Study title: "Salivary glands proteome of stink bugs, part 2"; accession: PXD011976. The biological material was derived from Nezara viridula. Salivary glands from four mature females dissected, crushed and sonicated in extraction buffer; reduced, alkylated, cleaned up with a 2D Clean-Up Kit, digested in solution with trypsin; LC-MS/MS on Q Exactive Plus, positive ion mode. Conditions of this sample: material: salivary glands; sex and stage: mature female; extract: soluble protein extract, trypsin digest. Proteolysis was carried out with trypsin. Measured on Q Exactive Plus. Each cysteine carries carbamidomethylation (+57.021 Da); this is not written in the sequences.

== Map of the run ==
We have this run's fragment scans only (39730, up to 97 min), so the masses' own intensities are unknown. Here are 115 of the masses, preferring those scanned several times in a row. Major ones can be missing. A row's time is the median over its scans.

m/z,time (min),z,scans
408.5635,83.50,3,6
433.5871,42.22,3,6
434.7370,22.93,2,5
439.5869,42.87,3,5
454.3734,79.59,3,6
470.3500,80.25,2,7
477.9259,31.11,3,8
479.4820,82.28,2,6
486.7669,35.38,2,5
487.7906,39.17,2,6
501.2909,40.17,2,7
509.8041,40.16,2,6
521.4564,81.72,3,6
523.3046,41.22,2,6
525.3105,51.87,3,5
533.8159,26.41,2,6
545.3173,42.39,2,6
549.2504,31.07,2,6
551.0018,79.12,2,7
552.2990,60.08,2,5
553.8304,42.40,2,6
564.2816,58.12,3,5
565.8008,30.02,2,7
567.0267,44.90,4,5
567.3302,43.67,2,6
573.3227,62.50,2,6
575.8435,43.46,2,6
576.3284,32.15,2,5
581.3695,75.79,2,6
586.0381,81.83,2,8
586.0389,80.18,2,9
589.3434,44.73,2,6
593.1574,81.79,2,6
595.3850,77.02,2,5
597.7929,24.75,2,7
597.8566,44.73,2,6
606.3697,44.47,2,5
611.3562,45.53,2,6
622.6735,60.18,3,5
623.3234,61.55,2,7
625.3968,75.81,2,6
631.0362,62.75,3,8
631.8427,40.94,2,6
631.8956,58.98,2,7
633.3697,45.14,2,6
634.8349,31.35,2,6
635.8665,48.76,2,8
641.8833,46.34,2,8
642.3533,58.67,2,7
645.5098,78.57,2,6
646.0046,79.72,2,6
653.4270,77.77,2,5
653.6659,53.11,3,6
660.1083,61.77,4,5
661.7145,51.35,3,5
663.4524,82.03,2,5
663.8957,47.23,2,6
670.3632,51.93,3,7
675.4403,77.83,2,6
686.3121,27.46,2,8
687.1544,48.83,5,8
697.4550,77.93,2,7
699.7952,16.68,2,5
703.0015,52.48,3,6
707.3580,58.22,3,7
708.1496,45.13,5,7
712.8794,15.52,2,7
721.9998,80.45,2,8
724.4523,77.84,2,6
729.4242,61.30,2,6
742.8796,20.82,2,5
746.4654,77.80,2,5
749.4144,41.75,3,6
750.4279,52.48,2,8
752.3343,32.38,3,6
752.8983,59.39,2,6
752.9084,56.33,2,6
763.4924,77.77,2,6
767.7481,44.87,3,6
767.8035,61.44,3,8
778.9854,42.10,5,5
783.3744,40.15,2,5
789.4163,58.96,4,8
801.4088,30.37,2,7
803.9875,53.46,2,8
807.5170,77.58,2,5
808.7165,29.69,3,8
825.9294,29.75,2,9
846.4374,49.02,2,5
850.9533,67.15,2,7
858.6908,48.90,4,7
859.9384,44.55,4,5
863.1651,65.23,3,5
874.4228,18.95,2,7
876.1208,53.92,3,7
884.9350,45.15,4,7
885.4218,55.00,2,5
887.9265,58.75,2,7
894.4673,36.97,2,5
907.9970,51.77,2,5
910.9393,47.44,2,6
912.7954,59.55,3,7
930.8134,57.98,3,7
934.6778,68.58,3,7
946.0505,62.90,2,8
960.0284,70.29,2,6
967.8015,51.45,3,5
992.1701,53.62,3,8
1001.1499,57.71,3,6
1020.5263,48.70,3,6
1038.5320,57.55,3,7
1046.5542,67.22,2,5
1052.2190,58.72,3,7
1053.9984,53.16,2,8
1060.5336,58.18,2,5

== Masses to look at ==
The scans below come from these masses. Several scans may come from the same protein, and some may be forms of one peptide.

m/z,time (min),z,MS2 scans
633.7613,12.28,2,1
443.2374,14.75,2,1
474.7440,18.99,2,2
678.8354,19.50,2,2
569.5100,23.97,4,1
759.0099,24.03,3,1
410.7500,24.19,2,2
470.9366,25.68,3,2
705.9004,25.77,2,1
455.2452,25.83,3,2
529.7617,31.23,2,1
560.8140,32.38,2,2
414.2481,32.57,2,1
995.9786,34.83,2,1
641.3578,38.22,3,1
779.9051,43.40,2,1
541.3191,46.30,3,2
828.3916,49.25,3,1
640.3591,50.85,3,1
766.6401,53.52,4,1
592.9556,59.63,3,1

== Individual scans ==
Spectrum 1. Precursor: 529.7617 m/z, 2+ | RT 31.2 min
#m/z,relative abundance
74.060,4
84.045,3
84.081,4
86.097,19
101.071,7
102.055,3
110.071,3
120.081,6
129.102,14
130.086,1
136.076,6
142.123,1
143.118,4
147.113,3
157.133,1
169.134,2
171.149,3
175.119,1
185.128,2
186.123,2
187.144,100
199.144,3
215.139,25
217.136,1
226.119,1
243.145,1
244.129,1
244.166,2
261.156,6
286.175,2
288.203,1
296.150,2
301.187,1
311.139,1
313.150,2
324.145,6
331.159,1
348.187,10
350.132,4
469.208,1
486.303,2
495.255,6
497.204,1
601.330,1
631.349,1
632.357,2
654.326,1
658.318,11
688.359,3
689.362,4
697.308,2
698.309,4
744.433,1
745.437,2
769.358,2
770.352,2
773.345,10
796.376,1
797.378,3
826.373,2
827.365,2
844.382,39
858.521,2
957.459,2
Assigned peaks:
y_1 147.113
y_2 261.156
y_3 348.187
y_4 495.255
y_5 658.318
y_6 773.345
y_7 844.382
y_8 957.459
b_2 215.139
b_3 286.175
y_1-H2O 129.102
y_1-NH3 130.086
y_2-H2O 243.145
y_2-NH3 244.129
y_3-NH3 331.159
y_7-H2O 826.373
a_1 74.060
a_2 187.144
internal LA-CO 157.133
internal LA 185.128
internal YF 311.139
internal ADY 350.132
internal ADYF 497.204
imm. K-NH3 84.081
imm. L/I 86.097
imm. F 120.081
imm. Y 136.076
Leading candidate: TLADYFSNK (confidence 0.99)
From: Coatomer subunit epsilon (NEZAVI_LOCUS15253, A0A9P0HRA5)
Apparently also in the isolation window: HWPFEVVSDGGKPK (3+, m/z 528.27): y_2 244.166, b_2 324.145, y_5 486.303, y_6 601.330, y_7 688.359, b_5 697.308, b_6 796.376

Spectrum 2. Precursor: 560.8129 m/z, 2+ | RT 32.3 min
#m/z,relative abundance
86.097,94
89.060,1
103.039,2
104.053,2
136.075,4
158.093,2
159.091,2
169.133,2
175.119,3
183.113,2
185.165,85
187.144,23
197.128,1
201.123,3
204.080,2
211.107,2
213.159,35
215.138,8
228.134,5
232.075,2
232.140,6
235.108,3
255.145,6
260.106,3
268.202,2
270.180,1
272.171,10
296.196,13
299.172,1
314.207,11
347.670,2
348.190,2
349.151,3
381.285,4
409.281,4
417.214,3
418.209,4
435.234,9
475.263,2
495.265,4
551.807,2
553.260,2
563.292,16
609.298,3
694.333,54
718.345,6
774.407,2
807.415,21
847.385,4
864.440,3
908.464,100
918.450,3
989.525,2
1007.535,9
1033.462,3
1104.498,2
Assigned peaks:
y_1 175.119
y_2 272.171
y_3 435.234
y_4 563.292
y_5 694.333
y_5++ 347.670
y_6 807.415
y_7 908.464
y_8 1007.535
b_2 213.159
b_3 314.207
y_1-NH3 158.093
y_2-NH3 255.145
y_3-NH3 418.209
y_8-H2O 989.525
y_8-H2O++ 495.265
b_3-H2O 296.196
b_4-H2O 409.281
a_2 185.165
prec-H2O++ 551.807
internal VT-H2O 183.113
internal TI-CO 187.144
internal TI-H2O 197.128
internal VT 201.123
internal TI 215.138
internal MQ 260.106
imm. L/I 86.097
imm. M 104.053
imm. Y 136.075
Leading candidate: IVTIMQYPR (confidence 0.99)
From: Small ribosomal subunit protein uS13 (NEZAVI_LOCUS52, A0A9P0E1R1)
Apparently also in the isolation window: INAYLAWEGADKDGR (3+, m/z 560.28): b_2 228.134, y_2 232.140, b_3 299.172, y_4 475.263, y_7 718.345, y_8 847.385, y_9 1033.462, y_10 1104.498

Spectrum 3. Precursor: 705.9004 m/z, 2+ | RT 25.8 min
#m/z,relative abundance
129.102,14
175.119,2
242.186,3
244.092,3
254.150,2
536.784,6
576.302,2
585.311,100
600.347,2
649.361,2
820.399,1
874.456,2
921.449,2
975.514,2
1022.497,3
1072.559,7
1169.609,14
Assigned peaks:
y_1 175.119
y_7 874.456
y_8 975.514
y_9 1072.559
y_9++ 536.784
y_10 1169.609
y_10++ 585.311
y_11++ 649.361
b_2 242.186
y_10-H2O++ 576.302
Leading candidate: LKPPTSEIQLER (confidence 0.99)
From: Coatomer subunit epsilon (NEZAVI_LOCUS15253, A0A9P0HRA5)

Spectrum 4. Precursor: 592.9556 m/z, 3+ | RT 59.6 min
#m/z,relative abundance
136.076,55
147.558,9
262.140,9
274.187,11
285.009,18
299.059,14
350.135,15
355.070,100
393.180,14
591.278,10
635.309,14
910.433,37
Assigned peaks:
y_2 262.140
y_3 393.180
y_5 635.309
y_7 910.433
b_5 591.278
internal DAY 350.135
imm. Y 136.076
Leading candidate: LQDAYYIFQELMDK (confidence 0.90)
From: Coatomer subunit epsilon (NEZAVI_LOCUS15253, A0A9P0HRA5)

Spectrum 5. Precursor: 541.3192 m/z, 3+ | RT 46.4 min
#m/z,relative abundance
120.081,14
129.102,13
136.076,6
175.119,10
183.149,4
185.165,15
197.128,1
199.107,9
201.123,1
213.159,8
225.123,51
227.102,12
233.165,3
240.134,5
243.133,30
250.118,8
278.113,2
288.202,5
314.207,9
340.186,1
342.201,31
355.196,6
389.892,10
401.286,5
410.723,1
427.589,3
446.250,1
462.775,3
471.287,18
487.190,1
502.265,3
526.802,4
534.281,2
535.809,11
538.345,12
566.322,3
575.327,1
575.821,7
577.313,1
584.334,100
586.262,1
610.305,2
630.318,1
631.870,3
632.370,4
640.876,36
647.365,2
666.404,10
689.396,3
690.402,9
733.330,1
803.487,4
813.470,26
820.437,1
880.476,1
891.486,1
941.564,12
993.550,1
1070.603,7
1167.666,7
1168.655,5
Assigned peaks:
y_1 175.119
y_2 288.202
y_3 401.286
y_4 538.345
y_5 666.404
y_6 813.470
y_7 941.564
y_7++ 471.287
y_8 1070.603
y_8++ 535.809
y_9 1167.666
y_9++ 584.334
y_10++ 640.876
y_10+++ 427.589
b_2 243.133
b_3 342.201
y_7-NH3++ 462.775
y_8-H2O++ 526.802
y_9-H2O++ 575.327
y_9-NH3++ 575.821
y_10-H2O++ 631.870
b_2-H2O 225.123
a_3 314.207
internal LV-CO 185.165
internal PE-CO 199.107
internal LV 213.159
internal PE 227.102
internal LPE 340.186
internal PEK 355.196
internal PEKF 502.265
imm. F 120.081
y_10-H2O++ M+1 632.370
Leading candidate: (ac)-SLVLPEKFQHILR (confidence 0.99)
From: Small ribosomal subunit protein uS13 (NEZAVI_LOCUS52, A0A9P0E1R1)

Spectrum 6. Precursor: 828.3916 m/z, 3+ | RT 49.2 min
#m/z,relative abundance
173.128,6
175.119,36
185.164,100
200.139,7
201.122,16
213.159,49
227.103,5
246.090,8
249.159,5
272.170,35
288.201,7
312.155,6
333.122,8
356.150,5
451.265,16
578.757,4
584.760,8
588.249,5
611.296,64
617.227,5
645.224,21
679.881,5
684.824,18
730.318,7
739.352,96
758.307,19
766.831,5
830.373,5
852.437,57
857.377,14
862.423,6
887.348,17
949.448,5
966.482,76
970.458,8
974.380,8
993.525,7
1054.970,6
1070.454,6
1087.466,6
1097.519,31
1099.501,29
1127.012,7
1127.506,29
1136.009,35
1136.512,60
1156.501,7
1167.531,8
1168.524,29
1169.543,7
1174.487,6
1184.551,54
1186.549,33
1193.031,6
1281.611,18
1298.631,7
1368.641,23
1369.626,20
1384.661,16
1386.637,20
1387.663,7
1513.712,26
Assigned peaks:
y_1 175.119
y_2 288.201
y_3 451.265
y_4 611.296
y_5 739.352
y_6 852.437
y_7 966.482
y_8 1097.519
y_9 1184.551
y_11 1384.661
y_12 1513.712
y_18++ 1136.009
b_2 213.159
b_7 857.377
b_8 970.458
b_9 1099.501
b_12 1386.637
y_7-NH3 949.448
y_9-NH3 1167.531
y_18-H2O++ 1127.012
y_18-NH3++ 1127.506
b_10-H2O 1168.524
b_10-H2O++ 584.760
b_11-H2O 1281.611
b_12-H2O 1368.641
b_12-NH3 1369.626
b_12-H2O++ 684.824
a_2 185.164
internal SL-CO 173.128
internal SL 201.122
internal MN 246.090
internal SMN 333.122
y_18++ M+1 1136.512
Leading candidate: VLYNDDHIESLSMNLQCYLR (confidence 0.99)
From: Coatomer subunit epsilon (NEZAVI_LOCUS15253, A0A9P0HRA5)

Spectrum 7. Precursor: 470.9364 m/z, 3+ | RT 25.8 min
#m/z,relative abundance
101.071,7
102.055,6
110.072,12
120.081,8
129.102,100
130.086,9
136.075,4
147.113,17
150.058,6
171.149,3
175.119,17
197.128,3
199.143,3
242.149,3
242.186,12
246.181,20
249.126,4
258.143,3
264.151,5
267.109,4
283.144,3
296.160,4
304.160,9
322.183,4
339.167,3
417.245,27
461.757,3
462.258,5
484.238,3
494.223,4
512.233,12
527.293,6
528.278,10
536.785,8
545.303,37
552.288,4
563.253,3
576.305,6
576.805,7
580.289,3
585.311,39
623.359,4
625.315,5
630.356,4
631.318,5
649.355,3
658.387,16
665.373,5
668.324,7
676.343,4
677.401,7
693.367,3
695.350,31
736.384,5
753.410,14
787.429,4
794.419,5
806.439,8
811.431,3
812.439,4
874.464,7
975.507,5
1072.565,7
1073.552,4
Same neutral mass as scan 3, in a different charge state and at about the same time. The peaks in common include scan 3's b_2, y_1, y_7, y_8, y_9, y_9++, y_10++ and y_11++.
Assigned peaks:
y_1 175.119
y_2 304.160
y_3 417.245
y_4 545.303
y_5 658.387
y_6 787.429
y_7 874.464
y_8 975.507
y_9 1072.565
y_9++ 536.785
y_10++ 585.311
y_11++ 649.355
b_2 242.186
b_7 753.410
y_4-H2O 527.293
y_4-NH3 528.278
y_4-H2O++ 264.151
y_10-H2O++ 576.305
b_7-NH3 736.384
internal IQ 242.149
internal PPT 296.160
internal PPTSE 512.233
internal PPTSEI 625.315
imm. Q 101.071
imm. E 102.055
y_10-H2O++ M+1 576.805
Leading candidate: LKPPTSEIQLER (confidence 0.99)
From: Coatomer subunit epsilon (NEZAVI_LOCUS15253, A0A9P0HRA5)

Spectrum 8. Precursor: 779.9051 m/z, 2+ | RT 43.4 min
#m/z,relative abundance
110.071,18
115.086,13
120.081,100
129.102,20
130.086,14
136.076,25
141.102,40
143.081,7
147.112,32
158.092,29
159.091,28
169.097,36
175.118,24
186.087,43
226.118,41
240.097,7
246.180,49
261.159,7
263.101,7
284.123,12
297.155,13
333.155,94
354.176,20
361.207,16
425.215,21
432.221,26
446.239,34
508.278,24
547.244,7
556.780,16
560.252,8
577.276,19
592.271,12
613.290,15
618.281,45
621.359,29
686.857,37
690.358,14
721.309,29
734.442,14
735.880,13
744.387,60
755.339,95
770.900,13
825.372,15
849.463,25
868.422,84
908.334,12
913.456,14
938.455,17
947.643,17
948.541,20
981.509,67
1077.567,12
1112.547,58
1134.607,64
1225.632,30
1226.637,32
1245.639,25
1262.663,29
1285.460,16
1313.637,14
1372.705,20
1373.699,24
Assigned peaks:
y_1 147.112
y_2 246.180
y_3 361.207
y_4 508.278
y_5 621.359
y_6 734.442
y_7 849.463
y_8 948.541
y_9 1077.567
y_10 1134.607
y_11 1262.663
y_13++ 744.387
b_2 169.097
b_3 297.155
b_4 425.215
b_8 825.372
b_9 938.455
b_12 1313.637
y_1-H2O 129.102
y_1-NH3 130.086
y_11-NH3 1245.639
y_12-H2O 1372.705
y_12-NH3 1373.699
y_12-H2O++ 686.857
y_13-NH3++ 735.880
a_2 141.102
prec-H2O++ 770.900
internal QG-CO 158.092
internal QG 186.087
internal PQ 226.118
internal LF 261.159
internal FD 263.101
internal PQQ 354.176
imm. F 120.081
Leading candidate: APQQGEVDILFDVK (confidence 0.90)
From: Coatomer subunit epsilon (NEZAVI_LOCUS15253, A0A9P0HRA5)
Apparently also in the isolation window: DHPDAENEFDDWFESDSQR (3+, m/z 780.31): y_1 175.118, y_5 592.271, y_6 721.309, b_8 908.334, b_11 1285.460

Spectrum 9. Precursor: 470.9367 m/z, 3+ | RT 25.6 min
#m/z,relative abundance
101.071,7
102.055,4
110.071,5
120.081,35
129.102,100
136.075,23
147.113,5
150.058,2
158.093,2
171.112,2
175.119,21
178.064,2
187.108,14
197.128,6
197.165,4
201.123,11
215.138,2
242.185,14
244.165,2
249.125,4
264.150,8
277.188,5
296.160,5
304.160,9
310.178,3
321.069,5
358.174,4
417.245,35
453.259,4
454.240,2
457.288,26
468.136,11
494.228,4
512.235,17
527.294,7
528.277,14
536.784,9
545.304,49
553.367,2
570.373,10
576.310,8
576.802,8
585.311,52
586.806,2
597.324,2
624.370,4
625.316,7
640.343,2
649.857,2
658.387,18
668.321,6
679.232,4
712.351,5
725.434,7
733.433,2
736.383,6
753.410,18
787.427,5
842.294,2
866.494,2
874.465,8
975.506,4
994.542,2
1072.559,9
Same precursor as scan 7 and at about the same time. Recurring here: that scan's y_4, y_5, y_6, y_7, y_8, y_9, y_9++ and y_10++.
Assigned peaks:
y_1 175.119
y_2 304.160
y_3 417.245
y_4 545.304
y_5 658.387
y_6 787.427
y_7 874.465
y_8 975.506
y_9 1072.559
y_9++ 536.784
y_10++ 585.311
b_2 242.185
b_6 624.370
b_7 753.410
b_8 866.494
b_9 994.542
y_1-NH3 158.093
y_4-H2O 527.294
y_4-NH3 528.277
y_4-H2O++ 264.150
y_10-H2O++ 576.310
y_10-NH3++ 576.802
b_7-NH3 736.383
internal PPT 296.160
internal PPTSE 512.235
internal PPTSEI 625.316
imm. Q 101.071
imm. E 102.055
Leading candidate: LKPPTSEIQLER (confidence 0.99)
From: Coatomer subunit epsilon (NEZAVI_LOCUS15253, A0A9P0HRA5)

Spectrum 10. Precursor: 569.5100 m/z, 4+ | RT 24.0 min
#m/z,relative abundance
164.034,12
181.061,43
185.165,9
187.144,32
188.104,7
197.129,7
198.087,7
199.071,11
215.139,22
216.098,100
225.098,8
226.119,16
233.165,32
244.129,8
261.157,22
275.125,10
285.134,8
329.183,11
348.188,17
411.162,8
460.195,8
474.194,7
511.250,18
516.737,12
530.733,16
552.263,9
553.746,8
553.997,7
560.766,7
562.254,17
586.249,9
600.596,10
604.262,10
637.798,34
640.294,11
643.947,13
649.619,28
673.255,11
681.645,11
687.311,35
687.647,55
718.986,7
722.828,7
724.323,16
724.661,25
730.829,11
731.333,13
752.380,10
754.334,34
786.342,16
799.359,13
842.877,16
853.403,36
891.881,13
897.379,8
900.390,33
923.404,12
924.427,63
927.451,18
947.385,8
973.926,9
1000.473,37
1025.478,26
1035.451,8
Assigned peaks:
y_2 261.157
y_3 348.188
y_4 511.250
y_5 640.294
y_6 754.334
y_7 853.403
y_8 1000.473
y_10++ 637.798
y_12++ 730.829
y_13++ 799.359
y_14++ 842.877
y_14+++ 562.254
y_15++ 900.390
y_15+++ 600.596
y_16++ 973.926
y_16+++ 649.619
y_17+++ 687.311
b_2 216.098
b_3 329.183
y_2-NH3 244.129
y_15-NH3++ 891.881
b_2-H2O 198.087
b_2-NH3 199.071
a_2 188.104
internal SH 225.098
internal HH 275.125
internal HF 285.134
internal DSHA 411.162
y_17+++ M+1 687.647
y_12++ M+1 731.333
Leading candidate: SQLFDSHADHHFVNEYSNK (confidence 0.99)
From: Coatomer subunit epsilon (NEZAVI_LOCUS15253, A0A9P0HRA5)

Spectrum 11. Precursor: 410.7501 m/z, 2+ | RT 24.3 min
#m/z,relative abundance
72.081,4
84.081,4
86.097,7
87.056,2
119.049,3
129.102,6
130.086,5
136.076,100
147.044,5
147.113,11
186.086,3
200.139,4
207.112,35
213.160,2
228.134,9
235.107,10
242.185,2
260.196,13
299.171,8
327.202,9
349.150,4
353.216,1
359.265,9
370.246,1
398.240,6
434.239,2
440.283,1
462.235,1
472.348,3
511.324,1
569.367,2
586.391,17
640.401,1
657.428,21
Assigned peaks:
y_1 147.113
y_2 260.196
y_3 359.265
y_4 472.348
y_5 586.391
y_6 657.428
b_2 235.107
b_3 349.150
b_4 462.235
y_1-H2O 129.102
y_1-NH3 130.086
y_2-H2O 242.185
y_5-NH3 569.367
y_6-NH3 640.401
a_2 207.112
a_4 434.239
internal AN 186.086
internal NI-CO 200.139
internal IV 213.160
internal NI 228.134
internal ANI 299.171
internal NIV 327.202
internal ANIV 398.240
internal NIVL 440.283
imm. V 72.081
imm. K-NH3 84.081
imm. L/I 86.097
imm. N 87.056
imm. Y 136.076
Leading candidate: YANIVLK (confidence 0.99)
From: Small ribosomal subunit protein uS13 (NEZAVI_LOCUS52, A0A9P0E1R1)

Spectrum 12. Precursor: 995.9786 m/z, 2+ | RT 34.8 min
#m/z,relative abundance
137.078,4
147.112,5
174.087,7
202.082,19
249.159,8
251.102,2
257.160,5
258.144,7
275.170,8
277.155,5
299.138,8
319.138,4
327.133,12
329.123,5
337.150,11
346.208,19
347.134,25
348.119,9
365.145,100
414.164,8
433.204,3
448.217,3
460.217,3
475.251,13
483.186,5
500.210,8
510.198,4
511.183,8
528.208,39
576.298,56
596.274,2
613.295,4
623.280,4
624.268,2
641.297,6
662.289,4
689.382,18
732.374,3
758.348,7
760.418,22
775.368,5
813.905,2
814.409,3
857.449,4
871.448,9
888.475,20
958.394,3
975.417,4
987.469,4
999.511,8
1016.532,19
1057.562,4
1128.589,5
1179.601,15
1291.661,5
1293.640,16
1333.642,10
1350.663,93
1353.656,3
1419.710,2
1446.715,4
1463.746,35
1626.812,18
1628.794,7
Assigned peaks:
y_1 147.112
y_2 275.170
y_3 346.208
y_4 475.251
y_5 576.298
y_6 689.382
y_7 760.418
y_8 888.475
y_9 1016.532
y_10 1179.601
y_11 1293.640
y_12 1350.663
y_13 1463.746
y_13++ 732.374
y_14 1626.812
y_14++ 813.905
b_2 202.082
b_3 365.145
b_4 528.208
b_5 641.297
b_8 975.417
y_2-H2O 257.160
y_2-NH3 258.144
y_8-NH3 871.448
y_9-NH3 999.511
y_12-NH3 1333.642
y_13-NH3 1446.715
b_3-H2O 347.134
b_3-NH3 348.119
b_4-H2O 510.198
b_4-NH3 511.183
b_5-H2O 623.280
b_5-NH3 624.268
b_8-NH3 958.394
a_2 174.087
a_3 337.150
a_4 500.210
a_5 613.295
prec-NH3++ 987.469
internal YI-CO 249.159
internal SY 251.102
internal YI 277.155
internal YY-CO 299.138
internal YY 327.133
internal SYY 414.164
internal YIGN 448.217
y_14++ M+1 814.409
Leading candidate: NSYYIGNYQQAITEAQK (confidence 0.99)
From: Coatomer subunit epsilon (NEZAVI_LOCUS15253, A0A9P0HRA5)

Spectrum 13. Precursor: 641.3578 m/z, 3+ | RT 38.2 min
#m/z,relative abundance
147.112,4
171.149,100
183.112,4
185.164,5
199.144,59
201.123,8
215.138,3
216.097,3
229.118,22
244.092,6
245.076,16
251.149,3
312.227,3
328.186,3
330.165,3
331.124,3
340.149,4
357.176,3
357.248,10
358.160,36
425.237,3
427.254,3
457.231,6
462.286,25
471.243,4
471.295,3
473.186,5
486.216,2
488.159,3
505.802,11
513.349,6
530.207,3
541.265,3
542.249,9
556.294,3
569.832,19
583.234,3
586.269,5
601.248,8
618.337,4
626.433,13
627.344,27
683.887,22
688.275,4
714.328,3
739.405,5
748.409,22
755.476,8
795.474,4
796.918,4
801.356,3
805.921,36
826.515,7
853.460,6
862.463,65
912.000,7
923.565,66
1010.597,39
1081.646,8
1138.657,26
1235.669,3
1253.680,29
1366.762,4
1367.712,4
Assigned peaks:
y_1 147.112
y_3 357.248
y_4 513.349
y_5 626.433
y_6 755.476
y_7 826.515
y_8 923.565
y_8++ 462.286
y_9 1010.597
y_9++ 505.802
y_11 1138.657
y_11++ 569.832
y_12 1253.680
y_12++ 627.344
y_13 1366.762
y_13++ 683.887
y_14++ 748.409
y_15++ 805.921
y_16++ 862.463
y_17++ 912.000
b_2 199.144
b_3 312.227
b_4 427.254
b_5 556.294
y_12-H2O 1235.669
y_12-H2O++ 618.337
y_14-H2O++ 739.405
y_15-H2O++ 796.918
y_16-H2O++ 853.460
a_2 171.149
internal LD-CO 201.123
internal GAS 216.097
internal LD 229.118
internal N(deam)GA 244.092
internal DE 245.076
internal VLD 328.186
internal N(deam)GAS 331.124
internal LDE-H2O 340.149
internal IN(deam)GA 357.176
internal LDE 358.160
internal VLDE 457.231
internal LDEI 471.243
internal DEIN(deam) 473.186
Leading candidate: VVLDEIN(deam)GASPAELRPLK (confidence 0.99)
From: Coatomer subunit epsilon (NEZAVI_LOCUS15253, A0A9P0HRA5)

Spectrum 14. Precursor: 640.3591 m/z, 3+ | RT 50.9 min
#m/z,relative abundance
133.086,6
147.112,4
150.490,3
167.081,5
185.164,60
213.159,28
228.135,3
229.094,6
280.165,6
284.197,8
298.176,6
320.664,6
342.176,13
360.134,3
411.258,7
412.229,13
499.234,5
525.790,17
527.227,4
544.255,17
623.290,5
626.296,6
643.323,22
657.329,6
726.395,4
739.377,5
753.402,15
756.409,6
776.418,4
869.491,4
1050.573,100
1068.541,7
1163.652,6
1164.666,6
Assigned peaks:
y_1 147.112
y_3 412.229
y_5++ 320.664
y_6 753.402
y_9 1050.573
y_9++ 525.790
y_10 1163.652
b_2 213.159
b_3 284.197
b_6 643.323
b_7 756.409
b_8 869.491
y_5-NH3 623.290
b_6-NH3 626.296
b_7-NH3 739.377
a_2 185.164
internal NL 228.135
internal NN 229.094
internal LPS-H2O 280.165
internal LPS 298.176
internal NNL 342.176
internal MNN 360.134
internal LLPS 411.258
Leading candidate: IVAMNNLLPSLIPMHQK (confidence 0.99)
From: PIPK domain-containing protein (NEZAVI_LOCUS12190, A0A9P0HJ89)

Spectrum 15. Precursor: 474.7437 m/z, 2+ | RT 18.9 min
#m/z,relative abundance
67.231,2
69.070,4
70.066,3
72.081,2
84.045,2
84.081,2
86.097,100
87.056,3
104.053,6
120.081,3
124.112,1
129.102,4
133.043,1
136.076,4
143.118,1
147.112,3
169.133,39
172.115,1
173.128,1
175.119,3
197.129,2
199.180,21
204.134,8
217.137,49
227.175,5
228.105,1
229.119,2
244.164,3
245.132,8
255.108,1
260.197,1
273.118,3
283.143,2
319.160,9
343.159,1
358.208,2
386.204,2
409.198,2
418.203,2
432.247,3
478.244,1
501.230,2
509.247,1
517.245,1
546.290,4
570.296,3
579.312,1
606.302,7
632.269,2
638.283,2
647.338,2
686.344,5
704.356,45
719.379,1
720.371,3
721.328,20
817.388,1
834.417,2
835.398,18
Assigned peaks:
y_1 147.112
y_2 204.134
y_3 319.160
y_4 432.247
y_5 546.290
y_6 647.338
y_7 704.356
y_8 835.398
y_8++ 418.203
b_2 245.132
b_5 517.245
y_1-H2O 129.102
y_7-H2O 686.344
y_8-H2O 817.388
y_8-H2O++ 409.198
a_2 217.137
internal ID 229.119
internal GTN-H2O 255.108
internal GTN 273.118
internal NID 343.159
internal GTNI 386.204
imm. K-NH3 84.081
imm. L/I 86.097
imm. N 87.056
imm. M 104.053
Leading candidate: IMGTNIDGK (confidence 0.99)
From: Small ribosomal subunit protein uS13 (NEZAVI_LOCUS52, A0A9P0E1R1)

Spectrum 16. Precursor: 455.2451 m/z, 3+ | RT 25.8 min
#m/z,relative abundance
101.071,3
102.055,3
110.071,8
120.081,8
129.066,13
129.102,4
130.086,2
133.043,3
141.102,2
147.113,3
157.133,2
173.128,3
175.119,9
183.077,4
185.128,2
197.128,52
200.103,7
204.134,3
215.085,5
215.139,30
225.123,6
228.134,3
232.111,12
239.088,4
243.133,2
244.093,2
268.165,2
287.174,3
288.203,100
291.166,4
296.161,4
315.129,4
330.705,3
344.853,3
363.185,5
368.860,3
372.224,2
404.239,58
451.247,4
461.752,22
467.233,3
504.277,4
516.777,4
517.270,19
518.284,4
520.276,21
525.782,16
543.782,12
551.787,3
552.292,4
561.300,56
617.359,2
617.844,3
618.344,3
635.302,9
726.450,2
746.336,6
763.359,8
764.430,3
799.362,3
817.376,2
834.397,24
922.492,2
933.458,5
Assigned peaks:
y_1 147.113
y_9++ 525.782
y_10++ 561.300
y_11++ 617.844
b_2 243.133
b_9++ 516.777
b_10++ 552.292
y_1-H2O 129.102
y_1-NH3 130.086
y_9-NH3++ 517.270
b_2-H2O 225.123
b_3-H2O 296.161
b_10-NH3++ 543.782
a_1 102.055
a_2 215.139
imm. Q 101.071
y_11++ M+1 618.344
Leading candidate: ELAKVAQEYANK (confidence 0.65)
From: SCP domain-containing protein (NEZAVI_LOCUS15092, A0A9P0HSD0), if the peptide is right

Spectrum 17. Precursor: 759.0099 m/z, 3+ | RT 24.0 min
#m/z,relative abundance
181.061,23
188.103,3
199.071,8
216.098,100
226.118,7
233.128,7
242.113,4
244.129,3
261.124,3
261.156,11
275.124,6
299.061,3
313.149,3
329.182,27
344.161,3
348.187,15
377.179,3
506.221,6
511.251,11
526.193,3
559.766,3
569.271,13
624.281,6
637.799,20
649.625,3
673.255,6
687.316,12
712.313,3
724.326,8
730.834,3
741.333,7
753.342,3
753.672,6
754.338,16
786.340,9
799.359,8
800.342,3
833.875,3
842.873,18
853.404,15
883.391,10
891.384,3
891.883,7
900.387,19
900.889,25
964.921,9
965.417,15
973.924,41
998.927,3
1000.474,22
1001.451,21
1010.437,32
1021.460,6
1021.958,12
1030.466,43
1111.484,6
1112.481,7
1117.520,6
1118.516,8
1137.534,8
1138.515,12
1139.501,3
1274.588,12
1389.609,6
Same neutral mass as scan 10, in a different charge state and at about the same time. Recurring here: scan 10's y_8, y_10++, y_12++, y_13++, y_14++, y_15++, y_16++ and y_17+++.
Assigned peaks:
y_2 261.156
y_3 348.187
y_4 511.251
y_6 754.338
y_7 853.404
y_8 1000.474
y_9 1137.534
y_9++ 569.271
y_10 1274.588
y_10++ 637.799
y_11 1389.609
y_12++ 730.834
y_13++ 799.359
y_14++ 842.873
y_15++ 900.387
y_16++ 973.924
y_17++ 1030.466
y_17+++ 687.316
b_2 216.098
b_3 329.182
y_2-NH3 244.129
y_14-H2O++ 833.875
y_15-H2O++ 891.384
y_15-NH3++ 891.883
y_16-H2O++ 964.921
y_16-NH3++ 965.417
y_17-H2O++ 1021.460
y_17-NH3++ 1021.958
b_2-NH3 199.071
b_17-H2O++ 998.927
a_2 188.103
prec-NH3+++ 753.342
internal HH 275.124
internal VNEY 506.221
prec-NH3+++ M+1 753.672
y_15++ M+1 900.889
Leading candidate: SQLFDSHADHHFVNEYSNK (confidence 0.99)
From: Coatomer subunit epsilon (NEZAVI_LOCUS15253, A0A9P0HRA5)

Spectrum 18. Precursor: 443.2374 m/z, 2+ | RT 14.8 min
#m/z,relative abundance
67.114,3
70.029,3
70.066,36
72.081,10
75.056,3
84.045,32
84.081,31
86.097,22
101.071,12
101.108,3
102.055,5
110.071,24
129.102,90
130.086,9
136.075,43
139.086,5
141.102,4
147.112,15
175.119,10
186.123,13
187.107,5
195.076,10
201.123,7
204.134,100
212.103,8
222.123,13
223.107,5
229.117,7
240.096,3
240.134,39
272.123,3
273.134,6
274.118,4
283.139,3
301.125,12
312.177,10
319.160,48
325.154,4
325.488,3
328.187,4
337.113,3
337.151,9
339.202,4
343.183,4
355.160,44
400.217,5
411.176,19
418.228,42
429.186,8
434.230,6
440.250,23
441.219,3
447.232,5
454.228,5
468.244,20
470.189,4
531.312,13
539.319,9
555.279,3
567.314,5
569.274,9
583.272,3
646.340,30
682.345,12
Assigned peaks:
y_1 147.112
y_2 204.134
y_3 319.160
y_4 418.228
y_5 531.312
y_6 646.340
b_2 240.134
b_3 355.160
b_4 468.244
b_5 567.314
b_6 682.345
y_1-H2O 129.102
y_1-NH3 130.086
y_2-H2O 186.123
y_2-NH3 187.107
y_4-H2O 400.217
b_2-H2O 222.123
b_2-NH3 223.107
b_3-H2O 337.151
a_1 84.045
a_4 440.250
a_5 539.319
prec-H2O++ 434.230
internal DI-CO 201.123
internal DI 229.117
internal VDG 272.123
internal DIV 328.187
imm. V 72.081
imm. K-NH3 84.081
imm. L/I 86.097
imm. Q 101.071
imm. K 101.108
Leading candidate: (pyro)-QKDIVDGK (confidence 0.99)
From: Small ribosomal subunit protein uS13 (NEZAVI_LOCUS52, A0A9P0E1R1)

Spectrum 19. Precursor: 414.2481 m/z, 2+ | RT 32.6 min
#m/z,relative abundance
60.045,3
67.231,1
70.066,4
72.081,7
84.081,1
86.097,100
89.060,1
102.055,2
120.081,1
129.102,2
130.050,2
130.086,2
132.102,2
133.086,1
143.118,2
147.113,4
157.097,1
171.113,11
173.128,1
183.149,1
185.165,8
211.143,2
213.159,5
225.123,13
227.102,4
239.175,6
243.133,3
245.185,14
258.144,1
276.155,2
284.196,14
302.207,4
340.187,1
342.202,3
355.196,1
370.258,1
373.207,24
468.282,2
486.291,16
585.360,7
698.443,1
Against scan 5, this peptide measures about 794.45 Da lighter. Shared peaks include scan 5's b_2 and b_3. Shifted by that mass: scan 5's y_7 to 147.113 (y_1 here), y_8 to 276.155 (y_2 here), y_9 to 373.207 (y_3 here).
Assigned peaks:
y_1 147.113
y_2 276.155
y_3 373.207
y_4 486.291
y_5 585.360
y_6 698.443
b_1 130.050
b_2 243.133
b_3 342.202
y_1-H2O 129.102
y_1-NH3 130.086
y_2-H2O 258.144
y_3-H2O 355.196
y_4-H2O 468.282
b_2-H2O 225.123
a_1 102.055
internal LP-CO 183.149
internal LV-CO 185.165
internal LP 211.143
internal LV 213.159
internal PE 227.102
internal LPE 340.187
imm. S 60.045
imm. P 70.066
imm. V 72.081
imm. K-NH3 84.081
imm. L/I 86.097
Leading candidate: (ac)-SLVLPEK (confidence 0.99)
From: Small ribosomal subunit protein uS13 (NEZAVI_LOCUS52, A0A9P0E1R1)

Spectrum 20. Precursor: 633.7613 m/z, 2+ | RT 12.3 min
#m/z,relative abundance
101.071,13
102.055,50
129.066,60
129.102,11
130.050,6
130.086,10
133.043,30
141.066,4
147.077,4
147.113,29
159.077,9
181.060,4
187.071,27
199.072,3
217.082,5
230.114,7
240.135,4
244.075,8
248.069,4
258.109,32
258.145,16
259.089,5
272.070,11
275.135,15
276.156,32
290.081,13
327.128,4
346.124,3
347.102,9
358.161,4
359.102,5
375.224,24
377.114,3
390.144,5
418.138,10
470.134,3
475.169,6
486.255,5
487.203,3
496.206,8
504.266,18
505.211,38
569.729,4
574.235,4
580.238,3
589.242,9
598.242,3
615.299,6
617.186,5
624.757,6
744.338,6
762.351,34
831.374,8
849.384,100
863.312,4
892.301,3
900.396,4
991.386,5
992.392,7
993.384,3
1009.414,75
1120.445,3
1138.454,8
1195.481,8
Assigned peaks:
y_1 147.113
y_2 276.156
y_3 375.224
y_4 504.266
y_6 762.351
y_7 849.384
y_8 1009.414
y_8++ 505.211
y_9 1138.454
y_9++ 569.729
y_10 1195.481
y_10++ 598.242
b_2 129.066
b_3 258.109
b_4 418.138
b_8 892.301
y_1-H2O 129.102
y_1-NH3 130.086
y_2-H2O 258.145
y_4-H2O 486.255
y_5-H2O 615.299
y_6-H2O 744.338
y_7-H2O 831.374
y_8-NH3 992.392
y_8-H2O++ 496.206
y_9-H2O 1120.445
y_10-H2O++ 589.242
a_2 101.071
a_3 230.114
a_4 390.144
prec-H2O++ 624.757
internal GE-CO 159.077
internal GE 187.071
internal SE-H2O 199.072
internal SE 217.082
internal CS 248.069
internal EC-H2O 272.070
internal EC 290.081
internal SEE 346.124
internal GEC 347.102
internal EEV 358.161
internal ECS-H2O 359.102
internal ECS 377.114
internal SEEE 475.169
internal EEEV 487.203
imm. E 102.055
imm. C(cam) 133.043
Leading candidate: AGECSEEEVEK (confidence 0.99)
From: Small ribosomal subunit protein uS13 (NEZAVI_LOCUS52, A0A9P0E1R1)

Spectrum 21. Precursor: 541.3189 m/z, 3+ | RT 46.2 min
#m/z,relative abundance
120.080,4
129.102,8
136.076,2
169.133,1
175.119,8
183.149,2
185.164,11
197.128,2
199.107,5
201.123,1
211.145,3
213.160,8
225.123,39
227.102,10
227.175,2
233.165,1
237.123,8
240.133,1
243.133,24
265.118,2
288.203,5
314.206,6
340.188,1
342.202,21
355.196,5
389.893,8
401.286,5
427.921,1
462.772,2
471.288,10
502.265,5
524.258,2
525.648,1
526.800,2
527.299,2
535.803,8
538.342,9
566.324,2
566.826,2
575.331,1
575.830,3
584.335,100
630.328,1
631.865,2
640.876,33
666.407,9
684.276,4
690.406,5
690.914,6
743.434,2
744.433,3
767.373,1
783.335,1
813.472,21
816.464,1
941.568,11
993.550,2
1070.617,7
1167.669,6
Same precursor as scan 5 and at about the same time. Shared peaks include that scan's y_6, y_7, y_7++, y_8, y_8++, y_9, y_9++ and y_10++.
Assigned peaks:
y_1 175.119
y_2 288.203
y_3 401.286
y_4 538.342
y_5 666.407
y_6 813.472
y_7 941.568
y_7++ 471.288
y_8 1070.617
y_8++ 535.803
y_9 1167.669
y_9++ 584.335
y_10++ 640.876
y_11++ 690.406
b_2 243.133
b_3 342.202
y_7-NH3++ 462.772
y_8-H2O++ 526.800
y_8-NH3++ 527.299
y_9-H2O++ 575.331
y_10-H2O++ 631.865
b_2-H2O 225.123
a_3 314.206
internal LP-CO 183.149
internal LV-CO 185.164
internal PE-CO 199.107
internal LP 211.145
internal LV 213.160
internal PE 227.102
internal IL 227.175
internal LPE 340.188
internal PEK 355.196
internal PEKF 502.265
internal PEKFQ 630.328
imm. F 120.080
y_11++ M+1 690.914
Leading candidate: (ac)-SLVLPEKFQHILR (confidence 0.99)
From: Small ribosomal subunit protein uS13 (NEZAVI_LOCUS52, A0A9P0E1R1)

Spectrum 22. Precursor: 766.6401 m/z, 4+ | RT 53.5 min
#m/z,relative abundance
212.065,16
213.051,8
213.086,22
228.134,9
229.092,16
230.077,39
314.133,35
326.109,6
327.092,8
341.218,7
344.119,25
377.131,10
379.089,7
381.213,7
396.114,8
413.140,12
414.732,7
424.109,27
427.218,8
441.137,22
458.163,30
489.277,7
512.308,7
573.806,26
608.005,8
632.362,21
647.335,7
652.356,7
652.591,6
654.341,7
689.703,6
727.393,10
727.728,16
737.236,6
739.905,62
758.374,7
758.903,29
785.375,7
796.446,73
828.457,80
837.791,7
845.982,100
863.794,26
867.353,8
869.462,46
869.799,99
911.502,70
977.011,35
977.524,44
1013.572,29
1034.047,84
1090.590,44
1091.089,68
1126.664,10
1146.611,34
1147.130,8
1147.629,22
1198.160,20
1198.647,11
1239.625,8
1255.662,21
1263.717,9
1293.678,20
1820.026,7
Assigned peaks:
y_4 489.277
y_7 828.457
y_7++ 414.732
y_9 1013.572
y_10 1126.664
y_11 1263.717
y_11++ 632.362
y_13++ 739.905
y_14++ 796.446
y_15++ 845.982
y_16++ 911.502
y_16+++ 608.005
y_18++ 1034.047
y_18+++ 689.703
y_19++ 1090.590
y_19+++ 727.393
y_20++ 1147.130
y_23+++ 869.462
b_2 230.077
b_3 344.119
b_4 458.163
b_2-H2O 212.065
b_2-NH3 213.051
b_3-H2O 326.109
b_3-NH3 327.092
b_4-NH3 441.137
b_8-NH3 867.353
internal PD 213.086
internal LN 228.134
internal NN 229.092
internal PDT 314.133
internal LLN 341.218
internal NMM 377.131
internal PDTL 427.218
internal PDTLLN 654.341
y_19+++ M+1 727.728
y_23+++ M+1 869.799
y_19++ M+1 1091.089
y_20++ M+1 1147.629
Leading candidate: DNNNPDTLLNMMVLSQHLGKPLEVTNR (confidence 0.99)
From: Coatomer subunit epsilon (NEZAVI_LOCUS15253, A0A9P0HRA5)

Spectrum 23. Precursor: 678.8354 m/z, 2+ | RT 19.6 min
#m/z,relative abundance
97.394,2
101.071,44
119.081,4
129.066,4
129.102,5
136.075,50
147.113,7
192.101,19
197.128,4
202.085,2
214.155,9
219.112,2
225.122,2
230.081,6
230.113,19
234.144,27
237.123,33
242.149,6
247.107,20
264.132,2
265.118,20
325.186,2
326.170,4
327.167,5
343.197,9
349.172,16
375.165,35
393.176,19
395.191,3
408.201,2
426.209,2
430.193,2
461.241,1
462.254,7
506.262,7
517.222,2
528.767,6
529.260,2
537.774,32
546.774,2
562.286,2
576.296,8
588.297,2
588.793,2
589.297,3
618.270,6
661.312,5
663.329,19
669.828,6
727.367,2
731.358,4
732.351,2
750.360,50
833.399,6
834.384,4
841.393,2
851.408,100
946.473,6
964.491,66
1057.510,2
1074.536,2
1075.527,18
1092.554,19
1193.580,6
Assigned peaks:
y_1 147.113
y_2 234.144
y_3 349.172
y_4 462.254
y_5 576.296
y_6 663.329
y_7 750.360
y_8 851.408
y_8++ 426.209
y_9 964.491
y_10 1092.554
y_10++ 546.774
b_2 265.118
b_3 393.176
b_4 506.262
y_1-H2O 129.102
y_7-H2O 732.351
y_8-H2O 833.399
y_8-NH3 834.384
y_10-H2O 1074.536
y_10-NH3 1075.527
y_10-H2O++ 537.774
y_11-H2O++ 588.297
y_11-NH3++ 588.793
b_2-H2O 247.107
b_3-H2O 375.165
b_5-H2O 589.297
a_2 237.123
prec-H2O++ 669.828
internal QL-CO 214.155
internal TQ 230.113
internal QL 242.149
internal TQL-H2O 325.186
internal TQL 343.197
internal SNLD 430.193
imm. Q 101.071
imm. Y 136.075
Leading candidate: YTQLTSSNLDSK (confidence 0.99)
From: Small ribosomal subunit protein uS13 (NEZAVI_LOCUS52, A0A9P0E1R1)

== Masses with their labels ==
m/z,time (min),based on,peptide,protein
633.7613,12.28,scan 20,AGECSEEEVEK,Small ribosomal subunit protein uS13 (A0A9P0E1R1)
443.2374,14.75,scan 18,(pyro)-QKDIVDGK,Small ribosomal subunit protein uS13 (A0A9P0E1R1)
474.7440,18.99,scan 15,IMGTNIDGK,Small ribosomal subunit protein uS13 (A0A9P0E1R1)
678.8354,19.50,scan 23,YTQLTSSNLDSK,Small ribosomal subunit protein uS13 (A0A9P0E1R1)
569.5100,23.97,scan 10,SQLFDSHADHHFVNEYSNK,Coatomer subunit epsilon (A0A9P0HRA5)
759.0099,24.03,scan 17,SQLFDSHADHHFVNEYSNK,Coatomer subunit epsilon (A0A9P0HRA5)
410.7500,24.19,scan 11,YANIVLK,Small ribosomal subunit protein uS13 (A0A9P0E1R1)
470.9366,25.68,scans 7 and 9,LKPPTSEIQLER,Coatomer subunit epsilon (A0A9P0HRA5)
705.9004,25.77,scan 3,LKPPTSEIQLER,Coatomer subunit epsilon (A0A9P0HRA5)
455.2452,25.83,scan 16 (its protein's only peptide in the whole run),ELAKVAQEYANK (uncertain),"SCP domain-containing protein (A0A9P0HSD0), if the peptide is right (rests on one peptide)"
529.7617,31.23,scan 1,TLADYFSNK,Coatomer subunit epsilon (A0A9P0HRA5)
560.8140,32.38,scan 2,IVTIMQYPR,Small ribosomal subunit protein uS13 (A0A9P0E1R1)
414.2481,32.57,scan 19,(ac)-SLVLPEK,Small ribosomal subunit protein uS13 (A0A9P0E1R1)
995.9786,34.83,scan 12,NSYYIGNYQQAITEAQK,Coatomer subunit epsilon (A0A9P0HRA5)
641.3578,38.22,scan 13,VVLDEIN(deam)GASPAELRPLK,Coatomer subunit epsilon (A0A9P0HRA5)
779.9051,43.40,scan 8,APQQGEVDILFDVK,Coatomer subunit epsilon (A0A9P0HRA5)
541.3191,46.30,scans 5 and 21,(ac)-SLVLPEKFQHILR,Small ribosomal subunit protein uS13 (A0A9P0E1R1)
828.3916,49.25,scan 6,VLYNDDHIESLSMNLQCYLR,Coatomer subunit epsilon (A0A9P0HRA5)
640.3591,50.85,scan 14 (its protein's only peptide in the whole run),IVAMNNLLPSLIPMHQK,PIPK domain-containing protein (A0A9P0HJ89) (rests on one peptide)
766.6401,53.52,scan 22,DNNNPDTLLNMMVLSQHLGKPLEVTNR,Coatomer subunit epsilon (A0A9P0HRA5)
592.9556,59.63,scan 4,LQDAYYIFQELMDK,Coatomer subunit epsilon (A0A9P0HRA5)

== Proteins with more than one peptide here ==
- Scans 1, 3, 4, 6, 7, 8, 9, 10, 12, 13, 17 and 22: 9 peptides of Coatomer subunit epsilon (NEZAVI_LOCUS15253, A0A9P0HRA5). These scans cover residues 2-44, 60-86, 131-150, 190-203, 238-264 and 267-285 of its 300 residues.
- Scans 2, 5, 11, 15, 18, 19, 20, 21 and 23: 8 peptides of Small ribosomal subunit protein uS13 (NEZAVI_LOCUS52, A0A9P0E1R1). These scans cover residues 2-23, 40-46, 56-75 and 87-106 of its 152 residues.